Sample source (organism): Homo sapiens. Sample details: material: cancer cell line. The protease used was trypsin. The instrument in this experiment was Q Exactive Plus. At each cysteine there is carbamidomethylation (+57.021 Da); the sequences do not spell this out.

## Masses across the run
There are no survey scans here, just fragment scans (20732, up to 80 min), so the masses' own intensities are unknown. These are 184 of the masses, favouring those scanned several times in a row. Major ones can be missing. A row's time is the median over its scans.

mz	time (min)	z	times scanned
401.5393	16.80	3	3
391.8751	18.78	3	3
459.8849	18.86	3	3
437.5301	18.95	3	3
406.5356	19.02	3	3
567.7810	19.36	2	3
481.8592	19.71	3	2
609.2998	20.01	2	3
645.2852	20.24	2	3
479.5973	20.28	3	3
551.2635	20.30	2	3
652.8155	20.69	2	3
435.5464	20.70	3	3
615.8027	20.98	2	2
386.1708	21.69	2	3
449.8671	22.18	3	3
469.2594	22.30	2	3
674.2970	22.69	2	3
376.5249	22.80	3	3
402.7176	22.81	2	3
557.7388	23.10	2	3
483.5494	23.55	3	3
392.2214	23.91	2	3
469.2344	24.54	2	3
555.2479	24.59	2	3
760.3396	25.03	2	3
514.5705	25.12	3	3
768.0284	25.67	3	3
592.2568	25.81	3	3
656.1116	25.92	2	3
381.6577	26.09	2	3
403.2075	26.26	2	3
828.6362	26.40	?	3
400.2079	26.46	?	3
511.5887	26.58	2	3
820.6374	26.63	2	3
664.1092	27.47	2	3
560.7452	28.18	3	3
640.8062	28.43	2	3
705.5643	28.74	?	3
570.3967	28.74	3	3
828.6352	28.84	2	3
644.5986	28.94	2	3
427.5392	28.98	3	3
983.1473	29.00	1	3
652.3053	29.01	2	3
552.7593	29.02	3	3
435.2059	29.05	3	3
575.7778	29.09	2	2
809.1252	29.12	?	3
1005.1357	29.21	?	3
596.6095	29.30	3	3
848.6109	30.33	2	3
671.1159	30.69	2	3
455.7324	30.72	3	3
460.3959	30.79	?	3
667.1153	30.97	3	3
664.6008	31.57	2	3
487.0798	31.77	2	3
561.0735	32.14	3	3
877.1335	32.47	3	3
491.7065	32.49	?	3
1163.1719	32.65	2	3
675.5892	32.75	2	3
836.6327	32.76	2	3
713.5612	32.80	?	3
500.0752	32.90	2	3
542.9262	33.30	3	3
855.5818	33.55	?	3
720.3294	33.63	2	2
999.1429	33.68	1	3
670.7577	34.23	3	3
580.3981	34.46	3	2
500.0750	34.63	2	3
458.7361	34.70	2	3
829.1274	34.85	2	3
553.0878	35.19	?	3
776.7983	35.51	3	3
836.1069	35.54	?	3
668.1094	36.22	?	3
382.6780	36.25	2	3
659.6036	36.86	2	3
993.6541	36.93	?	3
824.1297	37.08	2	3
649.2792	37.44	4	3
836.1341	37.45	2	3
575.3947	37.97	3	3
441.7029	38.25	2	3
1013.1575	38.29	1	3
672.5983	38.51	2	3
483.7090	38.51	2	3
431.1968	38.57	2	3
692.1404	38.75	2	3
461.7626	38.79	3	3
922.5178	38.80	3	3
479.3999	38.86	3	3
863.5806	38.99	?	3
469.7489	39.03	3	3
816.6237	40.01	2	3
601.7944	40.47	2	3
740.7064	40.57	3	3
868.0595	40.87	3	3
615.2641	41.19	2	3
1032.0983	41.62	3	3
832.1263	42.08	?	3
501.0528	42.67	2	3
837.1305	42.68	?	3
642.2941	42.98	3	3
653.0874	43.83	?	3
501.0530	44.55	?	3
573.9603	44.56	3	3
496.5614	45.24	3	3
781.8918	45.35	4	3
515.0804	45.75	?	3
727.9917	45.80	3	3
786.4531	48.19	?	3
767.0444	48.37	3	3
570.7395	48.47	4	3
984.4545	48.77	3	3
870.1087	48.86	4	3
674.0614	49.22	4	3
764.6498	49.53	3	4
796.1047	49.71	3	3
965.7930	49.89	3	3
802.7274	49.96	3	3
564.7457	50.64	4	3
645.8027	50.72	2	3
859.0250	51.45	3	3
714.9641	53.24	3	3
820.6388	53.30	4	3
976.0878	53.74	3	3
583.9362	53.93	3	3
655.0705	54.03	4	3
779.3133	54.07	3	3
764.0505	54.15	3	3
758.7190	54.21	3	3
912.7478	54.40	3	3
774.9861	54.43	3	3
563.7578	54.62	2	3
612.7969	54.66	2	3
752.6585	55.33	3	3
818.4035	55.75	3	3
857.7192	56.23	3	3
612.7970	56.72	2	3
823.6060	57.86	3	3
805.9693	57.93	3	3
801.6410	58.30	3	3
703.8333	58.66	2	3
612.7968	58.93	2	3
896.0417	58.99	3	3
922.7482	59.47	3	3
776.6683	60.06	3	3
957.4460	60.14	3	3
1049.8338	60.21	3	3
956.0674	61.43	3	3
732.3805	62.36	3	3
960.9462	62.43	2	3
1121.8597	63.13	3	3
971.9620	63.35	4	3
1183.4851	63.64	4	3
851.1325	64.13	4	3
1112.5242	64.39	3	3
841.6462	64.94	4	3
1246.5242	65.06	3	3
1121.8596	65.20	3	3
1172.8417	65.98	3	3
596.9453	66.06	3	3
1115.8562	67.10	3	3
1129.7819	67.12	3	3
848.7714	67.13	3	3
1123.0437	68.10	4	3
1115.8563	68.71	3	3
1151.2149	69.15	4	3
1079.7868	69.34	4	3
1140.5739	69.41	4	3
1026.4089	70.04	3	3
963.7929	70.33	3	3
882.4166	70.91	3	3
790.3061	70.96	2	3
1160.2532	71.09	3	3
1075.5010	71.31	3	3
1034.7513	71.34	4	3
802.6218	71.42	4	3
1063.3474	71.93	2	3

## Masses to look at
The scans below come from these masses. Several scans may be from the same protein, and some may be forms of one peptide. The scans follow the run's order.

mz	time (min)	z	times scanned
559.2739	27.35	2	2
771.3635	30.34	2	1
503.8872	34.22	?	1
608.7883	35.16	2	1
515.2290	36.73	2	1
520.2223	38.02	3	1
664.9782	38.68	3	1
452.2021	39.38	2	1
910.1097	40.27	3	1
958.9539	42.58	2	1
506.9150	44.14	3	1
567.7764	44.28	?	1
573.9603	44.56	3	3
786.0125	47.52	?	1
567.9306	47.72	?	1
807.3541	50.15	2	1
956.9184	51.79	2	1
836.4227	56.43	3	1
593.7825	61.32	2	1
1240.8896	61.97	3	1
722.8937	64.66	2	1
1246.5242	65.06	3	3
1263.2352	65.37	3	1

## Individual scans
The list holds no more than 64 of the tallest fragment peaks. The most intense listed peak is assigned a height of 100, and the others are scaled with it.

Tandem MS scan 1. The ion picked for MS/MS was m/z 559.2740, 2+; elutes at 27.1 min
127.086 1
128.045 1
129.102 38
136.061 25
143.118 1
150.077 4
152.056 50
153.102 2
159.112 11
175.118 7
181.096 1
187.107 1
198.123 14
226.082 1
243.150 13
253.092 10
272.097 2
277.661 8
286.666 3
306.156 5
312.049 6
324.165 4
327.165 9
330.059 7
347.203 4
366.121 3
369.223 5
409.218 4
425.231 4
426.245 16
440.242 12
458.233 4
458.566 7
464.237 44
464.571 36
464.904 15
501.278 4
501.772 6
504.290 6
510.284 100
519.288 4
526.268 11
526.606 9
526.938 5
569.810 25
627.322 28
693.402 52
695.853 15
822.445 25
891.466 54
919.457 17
Matches:
  KS[+79.9663]EPAVGPPR (almost certain)
Protein: Isoform 9 of Sorbin and SH3 domain-containing protein 2 (SORBS2, O94875-9) (or a close relative)
Ion assignments: 510.284 (parent-H3PO4++), 891.466 (y9-H3PO4), 693.402 (y7), 822.445 (y8), 426.245 (y4), 198.123 (b2-H3PO4), 327.165 (b3-H3PO4), 175.118 (y1), 369.223 (y3), 347.203 (y7++), 409.218 (y4-NH3), 519.288 (int(PAVGPP))

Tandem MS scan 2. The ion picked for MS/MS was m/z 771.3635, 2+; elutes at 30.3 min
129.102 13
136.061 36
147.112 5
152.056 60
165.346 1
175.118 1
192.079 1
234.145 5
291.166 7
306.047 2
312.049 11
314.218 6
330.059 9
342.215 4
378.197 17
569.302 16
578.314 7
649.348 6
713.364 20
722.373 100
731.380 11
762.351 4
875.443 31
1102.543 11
Matches:
  KGGVTGS[+79.9663]PEASISGSK (highly likely)
  KGGVT[+79.9663]GSPEASISGSK (less likely)
Protein: Neuroblast differentiation-associated protein AHNAK (AHNAK, Q09666)
Ion assignments (best match): 722.373 (parent-H3PO4++), 875.443 (y9), 378.197 (y4), 569.302 (b7-H3PO4), 129.102 (y1-H2O), 1102.543 (y12-H3PO4), 578.314 (y6), 291.166 (y3), 649.348 (y7), 314.218 (a4), 234.145 (y2), 147.112 (y1), 342.215 (b4), 762.351 (parent-H2O++)

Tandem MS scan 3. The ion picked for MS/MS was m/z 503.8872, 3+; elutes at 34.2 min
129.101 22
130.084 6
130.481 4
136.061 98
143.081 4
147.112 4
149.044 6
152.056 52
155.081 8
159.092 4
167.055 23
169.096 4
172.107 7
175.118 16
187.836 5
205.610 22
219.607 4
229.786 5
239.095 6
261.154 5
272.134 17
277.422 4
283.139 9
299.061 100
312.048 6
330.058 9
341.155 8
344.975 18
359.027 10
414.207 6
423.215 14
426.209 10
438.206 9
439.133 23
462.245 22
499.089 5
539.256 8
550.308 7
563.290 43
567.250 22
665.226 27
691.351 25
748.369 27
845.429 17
Matches:
  KKTEY[+79.9663]MNVCEK (about even)
Protein: Zinc finger protein 658 (ZNF658, Q5TYW1), if the peptide is right
Ion assignments: 129.101 (b2++), 130.084 (y1-NH3), 147.112 (y1)

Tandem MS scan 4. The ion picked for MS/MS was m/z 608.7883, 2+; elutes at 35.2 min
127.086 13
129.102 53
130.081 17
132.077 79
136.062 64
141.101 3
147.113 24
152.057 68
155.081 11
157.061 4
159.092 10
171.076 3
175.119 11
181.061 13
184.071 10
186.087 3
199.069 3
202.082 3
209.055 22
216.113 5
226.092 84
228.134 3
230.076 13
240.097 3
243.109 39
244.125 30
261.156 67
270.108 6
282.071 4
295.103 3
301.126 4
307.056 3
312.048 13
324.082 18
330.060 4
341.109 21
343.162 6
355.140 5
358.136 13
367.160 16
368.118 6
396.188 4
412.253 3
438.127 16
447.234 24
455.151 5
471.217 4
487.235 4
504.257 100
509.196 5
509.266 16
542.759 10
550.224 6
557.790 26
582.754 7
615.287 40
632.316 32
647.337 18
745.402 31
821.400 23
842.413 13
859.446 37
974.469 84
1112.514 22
Matches:
  NQDNLQGWNK (almost certain)
Protein: UMP-CMP kinase (CMPK1, P30085)
Ion assignments: 504.257 (y4), 974.469 (y8), 261.156 (y2), 129.102 (y1-H2O), 615.287 (y5-NH3), 243.109 (b2), 859.446 (y7), 632.316 (y5), 745.402 (y6), 147.113 (y1), 447.234 (y3), 341.109 (b3-NH3), 358.136 (b3), 842.413 (y7-NH3), 230.076 (int(DN)), 159.092 (imm W), 542.759 (y9-H2O++), 343.162 (int(DNL)), 455.151 (b4-NH3), 487.235 (y4-NH3), 471.217 (int(QDNL)), 202.082 (int(DN-CO)), 228.134 (int(NL)), 186.087 (int(QG))

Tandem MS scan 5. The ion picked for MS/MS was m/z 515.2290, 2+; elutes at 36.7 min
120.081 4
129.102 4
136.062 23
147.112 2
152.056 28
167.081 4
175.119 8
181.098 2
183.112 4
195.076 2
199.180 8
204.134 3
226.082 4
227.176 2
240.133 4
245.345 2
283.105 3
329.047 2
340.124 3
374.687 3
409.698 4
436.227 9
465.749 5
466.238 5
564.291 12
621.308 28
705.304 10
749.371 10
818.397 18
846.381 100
Matches:
  LS[+79.9663]GAGGAGGFR (almost certain)
Protein: Alpha-internexin (INA, Q16352)
Ion assignments: 621.308 (y7), 818.397 (y10-H3PO4), 564.291 (y6), 749.371 (y9), 436.227 (y4), 175.119 (y1), 466.238 (parent-H3PO4++), 183.112 (b2-H3PO4), 120.081 (imm F), 240.133 (b3-H3PO4), 409.698 (y10-H3PO4++)

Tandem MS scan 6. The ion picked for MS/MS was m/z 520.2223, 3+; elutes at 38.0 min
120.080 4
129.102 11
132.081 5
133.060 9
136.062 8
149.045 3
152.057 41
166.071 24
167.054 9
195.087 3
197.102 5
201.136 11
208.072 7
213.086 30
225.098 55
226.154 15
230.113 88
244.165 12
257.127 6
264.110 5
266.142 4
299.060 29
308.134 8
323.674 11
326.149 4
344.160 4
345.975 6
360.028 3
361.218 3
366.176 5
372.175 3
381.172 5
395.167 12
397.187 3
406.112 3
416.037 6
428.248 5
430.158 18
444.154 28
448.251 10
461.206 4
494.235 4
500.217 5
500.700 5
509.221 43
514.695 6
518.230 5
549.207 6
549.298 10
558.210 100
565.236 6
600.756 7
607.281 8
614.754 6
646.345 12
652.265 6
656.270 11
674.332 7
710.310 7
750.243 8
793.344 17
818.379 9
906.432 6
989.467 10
Matches:
  SHTS[+79.9663]EGAHLDITPN (about even)
  SHT[+79.9663]SEGAHLDITPN (about even)
Protein: Protein NDRG1 (NDRG1, Q92597)
Ion assignments (best match): 558.210 (b10++), 230.113 (y2), 225.098 (b2), 509.221 (b10-H3PO4++), 213.086 (y2-NH3), 444.154 (b8++), 395.167 (b4-H3PO4), 656.270 (b12-H2O++), 133.060 (y1), 308.134 (b3-H2O), 750.243 (b7), 549.207 (b10-H2O++), 614.754 (b11++), 652.265 (b7-H3PO4), 197.102 (a2), 500.700 (b9++), 366.176 (int(HLD)), 326.149 (b3), 406.112 (int(HTS[+79.9663]))

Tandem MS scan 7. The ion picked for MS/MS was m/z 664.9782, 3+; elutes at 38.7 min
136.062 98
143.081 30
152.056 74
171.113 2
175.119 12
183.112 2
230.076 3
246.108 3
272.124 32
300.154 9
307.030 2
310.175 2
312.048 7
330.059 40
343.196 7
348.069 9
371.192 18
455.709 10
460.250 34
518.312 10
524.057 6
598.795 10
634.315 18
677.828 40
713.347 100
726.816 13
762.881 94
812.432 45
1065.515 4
Matches:
  AAEVVASAMRPGPES[+79.9663]PSTR (almost certain)
Protein: Isoform 2 of AP-4 complex accessory subunit Tepsin (TEPSIN, Q96N21-2)
Ion assignments: 713.347 (y14-H3PO4++), 762.881 (y15-H3PO4++), 677.828 (y13-H3PO4++), 460.250 (y4), 272.124 (b3), 143.081 (b2), 634.315 (y12-H3PO4++), 371.192 (b4), 726.816 (y13++), 175.119 (y1), 598.795 (y11-H3PO4++), 300.154 (int(AEV)), 343.196 (a4), 171.113 (int(VA))

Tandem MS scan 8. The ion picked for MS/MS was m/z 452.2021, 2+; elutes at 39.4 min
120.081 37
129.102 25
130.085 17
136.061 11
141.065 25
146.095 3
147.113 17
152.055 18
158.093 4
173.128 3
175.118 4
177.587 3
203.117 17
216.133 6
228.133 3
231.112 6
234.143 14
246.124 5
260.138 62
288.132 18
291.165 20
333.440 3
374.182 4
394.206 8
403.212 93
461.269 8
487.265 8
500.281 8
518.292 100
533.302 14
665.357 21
Matches:
  GT[+79.9663]FGGLGSK (almost certain)
Protein: Neuroblast differentiation-associated protein AHNAK (AHNAK, Q09666)
Ion assignments: 518.292 (y6), 403.212 (parent-H3PO4++), 120.081 (imm F), 141.065 (b2-H3PO4), 129.102 (y1-H2O), 665.357 (y7), 291.165 (y3), 288.132 (b3-H3PO4), 130.085 (y1-NH3), 147.113 (y1), 234.143 (y2), 500.281 (y6-H2O), 461.269 (y5), 216.133 (y2-H2O), 228.133 (int(GGL))

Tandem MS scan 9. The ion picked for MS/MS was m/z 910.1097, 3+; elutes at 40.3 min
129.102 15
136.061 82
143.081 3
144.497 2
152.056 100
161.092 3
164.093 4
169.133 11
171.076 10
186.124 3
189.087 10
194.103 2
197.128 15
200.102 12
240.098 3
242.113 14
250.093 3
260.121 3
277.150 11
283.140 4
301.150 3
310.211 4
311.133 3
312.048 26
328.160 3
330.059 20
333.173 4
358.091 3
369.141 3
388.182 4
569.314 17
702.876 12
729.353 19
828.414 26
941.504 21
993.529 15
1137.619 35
Matches: no peptide assigned

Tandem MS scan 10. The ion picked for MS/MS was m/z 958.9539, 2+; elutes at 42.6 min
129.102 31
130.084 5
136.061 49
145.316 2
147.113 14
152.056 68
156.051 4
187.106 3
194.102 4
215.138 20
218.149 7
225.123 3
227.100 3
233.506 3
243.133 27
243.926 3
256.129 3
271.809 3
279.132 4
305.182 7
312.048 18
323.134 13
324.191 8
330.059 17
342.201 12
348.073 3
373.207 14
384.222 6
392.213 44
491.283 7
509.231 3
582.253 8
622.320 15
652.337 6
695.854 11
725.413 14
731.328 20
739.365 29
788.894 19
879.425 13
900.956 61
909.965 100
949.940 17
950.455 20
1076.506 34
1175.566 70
Matches:
  ELVSSKVS[+79.9663]GAQEMVSSAK (almost certain)
Protein: Perilipin-3 (PLIN3, O60664)
Ion assignments: 909.965 (parent-H3PO4++), 1175.566 (y12-H3PO4), 392.213 (y4), 1076.506 (y11-H3PO4), 129.102 (y1-H2O), 739.365 (y15-H3PO4++), 243.133 (b2), 215.138 (a2), 950.455 (y9), 788.894 (y16-H3PO4++), 949.940 (parent-H2O++), 622.320 (y6), 147.113 (y1), 725.413 (b7-H2O), 879.425 (y8), 342.201 (b3), 695.854 (y14-H3PO4++), 324.191 (b3-H2O), 218.149 (y2), 305.182 (y3), 491.283 (y5), 652.337 (y13-H3PO4++), 130.084 (y1-NH3), 187.106 (int(VS)), 225.123 (b2-H2O)

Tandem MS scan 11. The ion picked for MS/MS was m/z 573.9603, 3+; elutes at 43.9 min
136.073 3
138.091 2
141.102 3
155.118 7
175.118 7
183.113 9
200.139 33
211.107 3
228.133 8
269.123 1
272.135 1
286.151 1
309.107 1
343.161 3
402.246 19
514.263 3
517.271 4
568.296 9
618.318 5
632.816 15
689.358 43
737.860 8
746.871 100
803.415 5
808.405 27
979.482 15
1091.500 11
Matches:
  NLDQM[+15.9949]KKQISDVER (highly likely)
Protein: Protein diaphanous homolog 1 (DIAPH1, O60610)
Ion assignments: 746.871 (y12++), 689.358 (y11++), 200.139 (a2), 737.860 (y12-H2O++), 228.133 (b2), 175.118 (y1), 803.415 (y13++), 211.107 (b2-NH3), 343.161 (b3), 286.151 (y2-H2O)

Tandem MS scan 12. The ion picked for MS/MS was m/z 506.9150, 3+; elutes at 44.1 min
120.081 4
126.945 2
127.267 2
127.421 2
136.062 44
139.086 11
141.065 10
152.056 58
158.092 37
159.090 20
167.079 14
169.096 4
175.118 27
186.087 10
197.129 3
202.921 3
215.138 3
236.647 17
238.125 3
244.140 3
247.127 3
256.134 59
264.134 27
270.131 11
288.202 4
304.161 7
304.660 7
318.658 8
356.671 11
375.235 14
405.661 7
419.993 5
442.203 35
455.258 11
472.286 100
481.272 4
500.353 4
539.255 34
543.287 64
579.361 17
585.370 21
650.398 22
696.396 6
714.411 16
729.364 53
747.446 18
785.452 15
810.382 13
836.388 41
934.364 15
Matches:
  RSES[+79.9663]PPAELPSLR (almost certain)
Protein: E3 ubiquitin-protein ligase TRIP12 (TRIP12, Q14669)
Ion assignments: 472.286 (y4), 836.388 (b8-H3PO4), 158.092 (y1-NH3), 442.203 (b4-H3PO4), 539.255 (b5-H3PO4), 175.118 (y1), 585.370 (y5), 236.647 (y4++), 714.411 (y6), 934.364 (b8), 785.452 (y7), 375.235 (y3), 270.131 (b5-H3PO4++), 455.258 (y4-NH3), 318.658 (b6-H3PO4++), 696.396 (y6-H2O), 288.202 (y2), 481.272 (y9-H2O++), 169.096 (int(PA)), 244.140 (b2)

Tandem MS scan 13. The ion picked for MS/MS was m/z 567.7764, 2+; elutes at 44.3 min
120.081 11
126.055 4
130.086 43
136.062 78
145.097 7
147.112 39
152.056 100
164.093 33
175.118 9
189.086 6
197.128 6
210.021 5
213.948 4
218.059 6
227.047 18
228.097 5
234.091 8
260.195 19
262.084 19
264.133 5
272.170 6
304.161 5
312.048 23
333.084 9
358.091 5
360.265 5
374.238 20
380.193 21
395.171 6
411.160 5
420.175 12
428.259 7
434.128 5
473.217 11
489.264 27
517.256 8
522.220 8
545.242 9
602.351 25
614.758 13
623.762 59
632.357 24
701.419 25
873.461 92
Matches:
  TCGDVLDNLK (almost certain)
Protein: Spermine synthase (SMS, P52788)
Ion assignments: 873.461 (y8), 130.086 (y1-NH3), 147.112 (y1), 489.264 (y4), 602.351 (y5), 701.419 (y6), 374.238 (y3), 262.084 (b2), 260.195 (y2), 333.084 (int(CGD)), 234.091 (a2), 517.256 (y9++), 434.128 (b4)

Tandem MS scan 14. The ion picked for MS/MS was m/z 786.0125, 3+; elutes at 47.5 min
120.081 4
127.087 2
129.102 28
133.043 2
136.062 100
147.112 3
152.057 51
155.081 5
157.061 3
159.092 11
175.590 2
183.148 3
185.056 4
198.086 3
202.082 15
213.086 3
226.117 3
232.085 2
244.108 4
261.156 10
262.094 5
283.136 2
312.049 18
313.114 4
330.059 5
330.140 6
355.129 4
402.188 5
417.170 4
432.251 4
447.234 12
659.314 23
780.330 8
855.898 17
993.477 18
Matches:
  SNQSLGWGDSSKPVSS[+79.9663]PDWNK (about even)
  SNQSLGWGDSSKPVS[+79.9663]SPDWNK (less likely)
  SNQSLGWGDSS[+79.9663]KPVSSPDWNK (less likely)
Protein: Trinucleotide repeat-containing gene 6A protein (TNRC6A, Q8NDV7)
Ion assignments (best match): 129.102 (y1-H2O), 659.314 (y5), 202.082 (b2), 447.234 (y3), 159.092 (imm W), 261.156 (y2), 780.330 (parent-NH3+++), 330.140 (b3), 185.056 (b2-NH3), 313.114 (b3-NH3), 417.170 (b4), 147.112 (y1)

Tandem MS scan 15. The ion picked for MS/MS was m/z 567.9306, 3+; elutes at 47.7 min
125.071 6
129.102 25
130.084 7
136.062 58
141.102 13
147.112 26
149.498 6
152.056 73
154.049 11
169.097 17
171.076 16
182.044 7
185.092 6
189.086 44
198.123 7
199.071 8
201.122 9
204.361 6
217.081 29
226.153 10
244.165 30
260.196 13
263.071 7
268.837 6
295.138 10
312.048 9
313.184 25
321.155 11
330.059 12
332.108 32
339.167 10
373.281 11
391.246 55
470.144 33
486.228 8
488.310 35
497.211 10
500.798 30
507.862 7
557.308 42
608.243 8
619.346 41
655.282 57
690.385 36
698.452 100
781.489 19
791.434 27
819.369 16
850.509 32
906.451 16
Matches:
  KSS[+79.9663]PQSTDTAMDLLK (about even)
  KS[+79.9663]SPQSTDTAMDLLK (about even)
Protein: HMG domain-containing protein 4 (HMGXB4, Q9UGU5)
Ion assignments (best match): 619.346 (y5), 690.385 (y6), 488.310 (y4), 791.434 (y7), 147.112 (y1), 129.102 (y1-H2O), 906.451 (y8), 260.196 (y2), 373.281 (y3), 608.243 (b5), 198.123 (b2-H2O), 130.084 (y1-NH3)

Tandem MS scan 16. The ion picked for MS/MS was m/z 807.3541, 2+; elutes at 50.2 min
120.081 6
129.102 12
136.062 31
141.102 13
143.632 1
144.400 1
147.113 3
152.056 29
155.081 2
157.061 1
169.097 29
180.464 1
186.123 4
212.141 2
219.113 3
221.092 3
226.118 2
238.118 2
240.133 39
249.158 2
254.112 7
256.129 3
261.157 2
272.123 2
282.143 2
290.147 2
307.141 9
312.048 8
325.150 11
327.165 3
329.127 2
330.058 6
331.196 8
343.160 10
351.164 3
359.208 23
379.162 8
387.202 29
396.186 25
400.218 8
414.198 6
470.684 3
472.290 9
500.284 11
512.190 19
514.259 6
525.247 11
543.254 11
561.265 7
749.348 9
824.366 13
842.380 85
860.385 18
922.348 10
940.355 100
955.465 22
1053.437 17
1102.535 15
Matches:
  SSPAAFLPACNS[+79.9663]PSK (almost certain)
Protein: C2 domain-containing protein 5 (C2CD5, Q86YS7)
Ion assignments: 940.355 (y8), 842.380 (y8-H3PO4), 240.133 (int(PAA)), 387.202 (int(PAAF)), 169.097 (int(PA)), 396.186 (b5-H2O), 955.465 (y9-H3PO4), 1053.437 (y9), 1102.535 (y10-H3PO4), 141.102 (int(PA-CO)), 129.102 (y1-H2O), 500.284 (int(PAAFL)), 543.254 (b6-H2O), 325.150 (b4-H2O), 922.348 (y8-H2O), 343.160 (b4), 331.196 (y3), 400.218 (y4-H3PO4), 254.112 (b3-H2O), 561.265 (b6), 414.198 (b5), 120.081 (imm F), 514.259 (y5-H3PO4), 470.684 (y8++), 147.113 (y1), 327.165 (int(SPAA)), 219.113 (int(AF)), 256.129 (int(SPA)), 238.118 (int(SPA-H2O)), 329.127 (int(PAC)), 290.147 (int(AAF)), 272.123 (b3), 261.157 (int(FL)), 157.061 (b2-H2O)

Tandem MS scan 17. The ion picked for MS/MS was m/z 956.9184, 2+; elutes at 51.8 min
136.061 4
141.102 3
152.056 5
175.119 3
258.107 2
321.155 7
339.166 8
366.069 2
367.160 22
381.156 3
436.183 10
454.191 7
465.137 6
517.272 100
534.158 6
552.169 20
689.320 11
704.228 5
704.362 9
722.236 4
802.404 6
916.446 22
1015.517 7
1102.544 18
Matches:
  [-17.0265]-QS[+79.9663]SVSSTASVNLGDPGSTR (about even)
  [-17.0265]-QSS[+79.9663]VSSTASVNLGDPGSTR (about even)
Protein: Erbin (ERBIN, Q96RT1)
Ion assignments (best match): 517.272 (y5), 367.160 (b4-H3PO4), 916.446 (y9), 552.169 (b5), 1102.544 (y11), 689.320 (y7), 1015.517 (y10), 454.191 (b5-H3PO4), 465.137 (b4), 534.158 (b5-H2O), 802.404 (y8), 722.236 (b7-H2O), 175.119 (y1), 366.069 (b3)

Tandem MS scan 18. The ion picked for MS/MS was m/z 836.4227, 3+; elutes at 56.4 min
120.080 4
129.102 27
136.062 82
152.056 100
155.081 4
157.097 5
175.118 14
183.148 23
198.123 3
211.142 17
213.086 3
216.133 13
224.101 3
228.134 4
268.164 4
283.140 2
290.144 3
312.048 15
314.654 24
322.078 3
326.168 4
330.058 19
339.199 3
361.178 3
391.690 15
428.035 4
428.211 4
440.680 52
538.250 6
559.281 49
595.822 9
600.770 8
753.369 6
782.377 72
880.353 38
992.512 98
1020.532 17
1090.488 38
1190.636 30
Matches:
  SKPDPEVGPLLGVQPLPGS[+79.9663]PTADR (almost certain)
Protein: Zinc finger and BTB domain-containing protein 3 (ZBTB3, Q9H5J0)
Ion assignments: 992.512 (y10-H3PO4), 782.377 (y8-H3PO4), 440.680 (y8++), 559.281 (y5), 880.353 (y8), 1090.488 (y10), 1190.636 (b12), 314.654 (y6-H3PO4++), 183.148 (int(PL-CO)), 1020.532 (b10), 211.142 (int(PL)), 391.690 (y8-H3PO4++), 175.118 (y1), 216.133 (b2), 595.822 (b12++), 600.770 (y11-H2O++), 753.369 (b7), 538.250 (int(PDPEV)), 157.097 (b3++), 228.134 (int(VQ)), 326.168 (int(PEV)), 268.164 (int(GPL)), 155.081 (int(GP)), 428.211 (b4), 322.078 (int(PGS[+79.9663])), 213.086 (int(PD)), 198.123 (b2-H2O), 361.178 (y3), 339.199 (int(QPL)), 290.144 (y2)

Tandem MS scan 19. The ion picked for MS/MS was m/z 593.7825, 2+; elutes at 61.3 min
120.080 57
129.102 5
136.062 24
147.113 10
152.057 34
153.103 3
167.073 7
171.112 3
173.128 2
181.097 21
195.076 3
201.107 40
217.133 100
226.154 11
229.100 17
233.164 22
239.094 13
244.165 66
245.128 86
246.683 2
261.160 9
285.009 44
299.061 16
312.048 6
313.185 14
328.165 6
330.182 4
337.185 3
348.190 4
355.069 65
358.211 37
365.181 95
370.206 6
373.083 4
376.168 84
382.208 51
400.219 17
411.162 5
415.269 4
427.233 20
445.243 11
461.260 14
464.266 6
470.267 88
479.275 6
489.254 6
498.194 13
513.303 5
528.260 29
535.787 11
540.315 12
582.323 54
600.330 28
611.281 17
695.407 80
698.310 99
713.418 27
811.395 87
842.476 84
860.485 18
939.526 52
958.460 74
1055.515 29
Matches:
  MPFLSISS[+79.9663]PK (almost certain)
Protein: Neuroblast differentiation-associated protein AHNAK (AHNAK, Q09666)
Ion assignments: 698.310 (y6), 811.395 (y7), 376.168 (b3), 958.460 (y8), 244.165 (y2), 120.080 (imm F), 201.107 (a2), 358.211 (int(PFL)), 528.260 (y9++), 1055.515 (y9), 600.330 (y6-H3PO4), 713.418 (y7-H3PO4), 860.485 (y8-H3PO4), 229.100 (b2), 400.219 (y4-H3PO4), 611.281 (y5), 313.185 (y3-H3PO4), 461.260 (a4), 498.194 (y4), 445.243 (int(PFLS)), 226.154 (y2-H2O), 147.113 (y1), 479.275 (y9-H3PO4++), 489.254 (b4), 513.303 (y5-H3PO4), 411.162 (y3), 129.102 (y1-H2O), 348.190 (int(FLS)), 330.182 (int(FLS-H2O))

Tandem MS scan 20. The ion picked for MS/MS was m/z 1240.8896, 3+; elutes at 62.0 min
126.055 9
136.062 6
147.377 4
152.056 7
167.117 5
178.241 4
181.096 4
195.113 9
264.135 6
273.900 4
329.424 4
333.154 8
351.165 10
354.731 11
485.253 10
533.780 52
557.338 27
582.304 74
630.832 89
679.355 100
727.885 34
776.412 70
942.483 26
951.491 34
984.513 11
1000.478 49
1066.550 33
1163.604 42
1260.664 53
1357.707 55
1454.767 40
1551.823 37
Matches:
  T[+79.9663]LGSQSFNTSDSAMLTPPSS[+79.9663]PPPPPPPGEEPATLR (less likely)
  TLGSQS[+79.9663]FNTSDSAMLTPPSS[+79.9663]PPPPPPPGEEPATLR (less likely)
  TLGS[+79.9663]QSFNTSDSAMLTPPSS[+79.9663]PPPPPPPGEEPATLR (less likely)
  TLGSQSFNTSDSAMLT[+79.9663]PPSS[+79.9663]PPPPPPPGEEPATLR (less likely)
Protein: [F-actin]-monooxygenase MICAL3 (MICAL3, Q7RTP6), if the peptide is right
Ion assignments (best match): 679.355 (y13++), 630.832 (y12++), 582.304 (y11++), 776.412 (y15++), 1357.707 (y13), 1260.664 (y12), 533.780 (y10++), 1000.478 (y19++), 1163.604 (y11), 1454.767 (y14), 1551.823 (y15), 727.885 (y14++), 951.491 (y9-H2O), 1066.550 (y10), 557.338 (y5), 485.253 (y9++), 195.113 (int(PP)), 167.117 (int(PP-CO))

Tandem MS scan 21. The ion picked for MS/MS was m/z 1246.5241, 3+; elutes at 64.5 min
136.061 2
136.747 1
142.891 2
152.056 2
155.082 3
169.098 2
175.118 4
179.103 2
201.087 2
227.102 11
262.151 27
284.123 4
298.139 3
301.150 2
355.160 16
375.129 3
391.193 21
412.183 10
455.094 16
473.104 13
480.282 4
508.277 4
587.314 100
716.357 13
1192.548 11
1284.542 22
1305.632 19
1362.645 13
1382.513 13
Matches:
  APEPLGPADQSELGPEQLEAEVGES[+79.9663]S[+79.9663]DEEPVESR (highly likely)
Protein: Caveolae-associated protein 3 (CAVIN3, Q969G5)
Ion assignments: 587.314 (y5), 262.151 (y2), 391.193 (y3), 1305.632 (b13), 355.160 (int(PEQ)), 716.357 (y6), 1362.645 (b14), 1382.513 (y12-H3PO4), 1192.548 (b12), 227.102 (int(PE)), 412.183 (int(PADQ)), 480.282 (a5), 175.118 (y1), 508.277 (b5), 284.123 (int(PAD)), 155.082 (int(GP)), 298.139 (b3), 169.098 (b2), 201.087 (int(EA))

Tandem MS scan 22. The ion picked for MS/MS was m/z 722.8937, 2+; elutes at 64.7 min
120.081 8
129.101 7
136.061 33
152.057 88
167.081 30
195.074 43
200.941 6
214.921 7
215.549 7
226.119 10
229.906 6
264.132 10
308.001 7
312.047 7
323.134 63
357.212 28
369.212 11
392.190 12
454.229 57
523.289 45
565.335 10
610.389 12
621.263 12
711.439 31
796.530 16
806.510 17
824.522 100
Matches:
  KPTGLLTIPS[+79.9663]PQI (highly likely)
Protein: TBC domain-containing protein kinase-like protein (TBCK, Q8TEA7)
Ion assignments: 824.522 (b8), 523.289 (y5-H3PO4), 711.439 (b7), 357.212 (y3), 806.510 (b8-H2O), 796.530 (a8), 621.263 (y5), 610.389 (b6), 369.212 (int(PTGL))

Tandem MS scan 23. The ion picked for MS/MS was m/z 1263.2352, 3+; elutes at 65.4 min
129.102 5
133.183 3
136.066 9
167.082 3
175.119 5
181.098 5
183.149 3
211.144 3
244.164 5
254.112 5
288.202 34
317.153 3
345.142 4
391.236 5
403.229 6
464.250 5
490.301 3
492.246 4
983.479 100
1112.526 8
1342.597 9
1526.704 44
Matches:
  S[+79.9663]SSPSPLPTLGPLWGTN[+0.9840]GDGDETAEKEPPAAEDDIR (about even)
Protein: GRB10-interacting GYF protein 1 (GIGYF1, O75420), if the peptide is right
Ion assignments: 983.479 (y9), 1526.704 (y29++), 288.202 (y2), 1342.597 (y25++), 1112.526 (y10), 403.229 (y3), 175.119 (y1), 492.246 (y9++), 211.144 (int(PL)), 183.149 (int(PL-CO))

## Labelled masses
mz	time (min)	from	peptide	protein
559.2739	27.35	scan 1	KS[+79.9663]EPAVGPPR	SORBS2 (or a close relative)
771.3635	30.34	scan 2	KGGVTGS[+79.9663]PEASISGSK (site uncertain)	AHNAK
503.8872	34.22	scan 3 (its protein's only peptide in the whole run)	KKTEY[+79.9663]MNVCEK (uncertain)	ZNF658, if the peptide is right (rests on one peptide)
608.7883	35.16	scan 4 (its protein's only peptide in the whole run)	NQDNLQGWNK	CMPK1 (rests on one peptide)
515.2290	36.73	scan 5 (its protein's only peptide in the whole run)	LS[+79.9663]GAGGAGGFR	INA (rests on one peptide)
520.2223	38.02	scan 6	SHTS[+79.9663]EGAHLDITPN (site uncertain)	NDRG1
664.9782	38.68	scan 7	AAEVVASAMRPGPES[+79.9663]PSTR	TEPSIN
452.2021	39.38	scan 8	GT[+79.9663]FGGLGSK	AHNAK
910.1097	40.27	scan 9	unlabelled	-
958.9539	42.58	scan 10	ELVSSKVS[+79.9663]GAQEMVSSAK	PLIN3
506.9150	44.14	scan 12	RSES[+79.9663]PPAELPSLR	TRIP12
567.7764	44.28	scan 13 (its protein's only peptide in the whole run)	TCGDVLDNLK	SMS (rests on one peptide)
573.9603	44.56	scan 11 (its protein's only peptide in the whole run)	NLDQM[+15.9949]KKQISDVER	DIAPH1 (rests on one peptide)
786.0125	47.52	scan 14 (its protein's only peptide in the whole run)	SNQSLGWGDSSKPVSS[+79.9663]PDWNK (site uncertain)	TNRC6A (rests on one peptide)
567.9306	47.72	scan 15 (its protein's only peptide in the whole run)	KSS[+79.9663]PQSTDTAMDLLK (site uncertain)	HMGXB4 (rests on one peptide)
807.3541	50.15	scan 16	SSPAAFLPACNS[+79.9663]PSK	C2CD5
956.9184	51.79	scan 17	[-17.0265]-QS[+79.9663]SVSSTASVNLGDPGSTR (site uncertain)	ERBIN
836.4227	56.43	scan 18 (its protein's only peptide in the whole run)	SKPDPEVGPLLGVQPLPGS[+79.9663]PTADR	ZBTB3 (rests on one peptide)
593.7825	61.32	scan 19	MPFLSISS[+79.9663]PK	AHNAK
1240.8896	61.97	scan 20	T[+79.9663]LGSQSFNTSDSAMLTPPSS[+79.9663]PPPPPPPGEEPATLR (only a guess)	MICAL3, if the peptide is right
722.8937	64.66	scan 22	KPTGLLTIPS[+79.9663]PQI	TBCK
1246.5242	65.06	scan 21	APEPLGPADQSELGPEQLEAEVGES[+79.9663]S[+79.9663]DEEPVESR	CAVIN3
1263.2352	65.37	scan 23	S[+79.9663]SSPSPLPTLGPLWGTN[+0.9840]GDGDETAEKEPPAAEDDIR (uncertain)	GIGYF1, if the peptide is right

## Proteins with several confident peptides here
- Scans 2, 8 and 19: 3 peptides of Neuroblast differentiation-associated protein AHNAK (AHNAK, Q09666). These scans cover residues 3405-3414, 5725-5740 and 5823-5831 of its 5890 residues.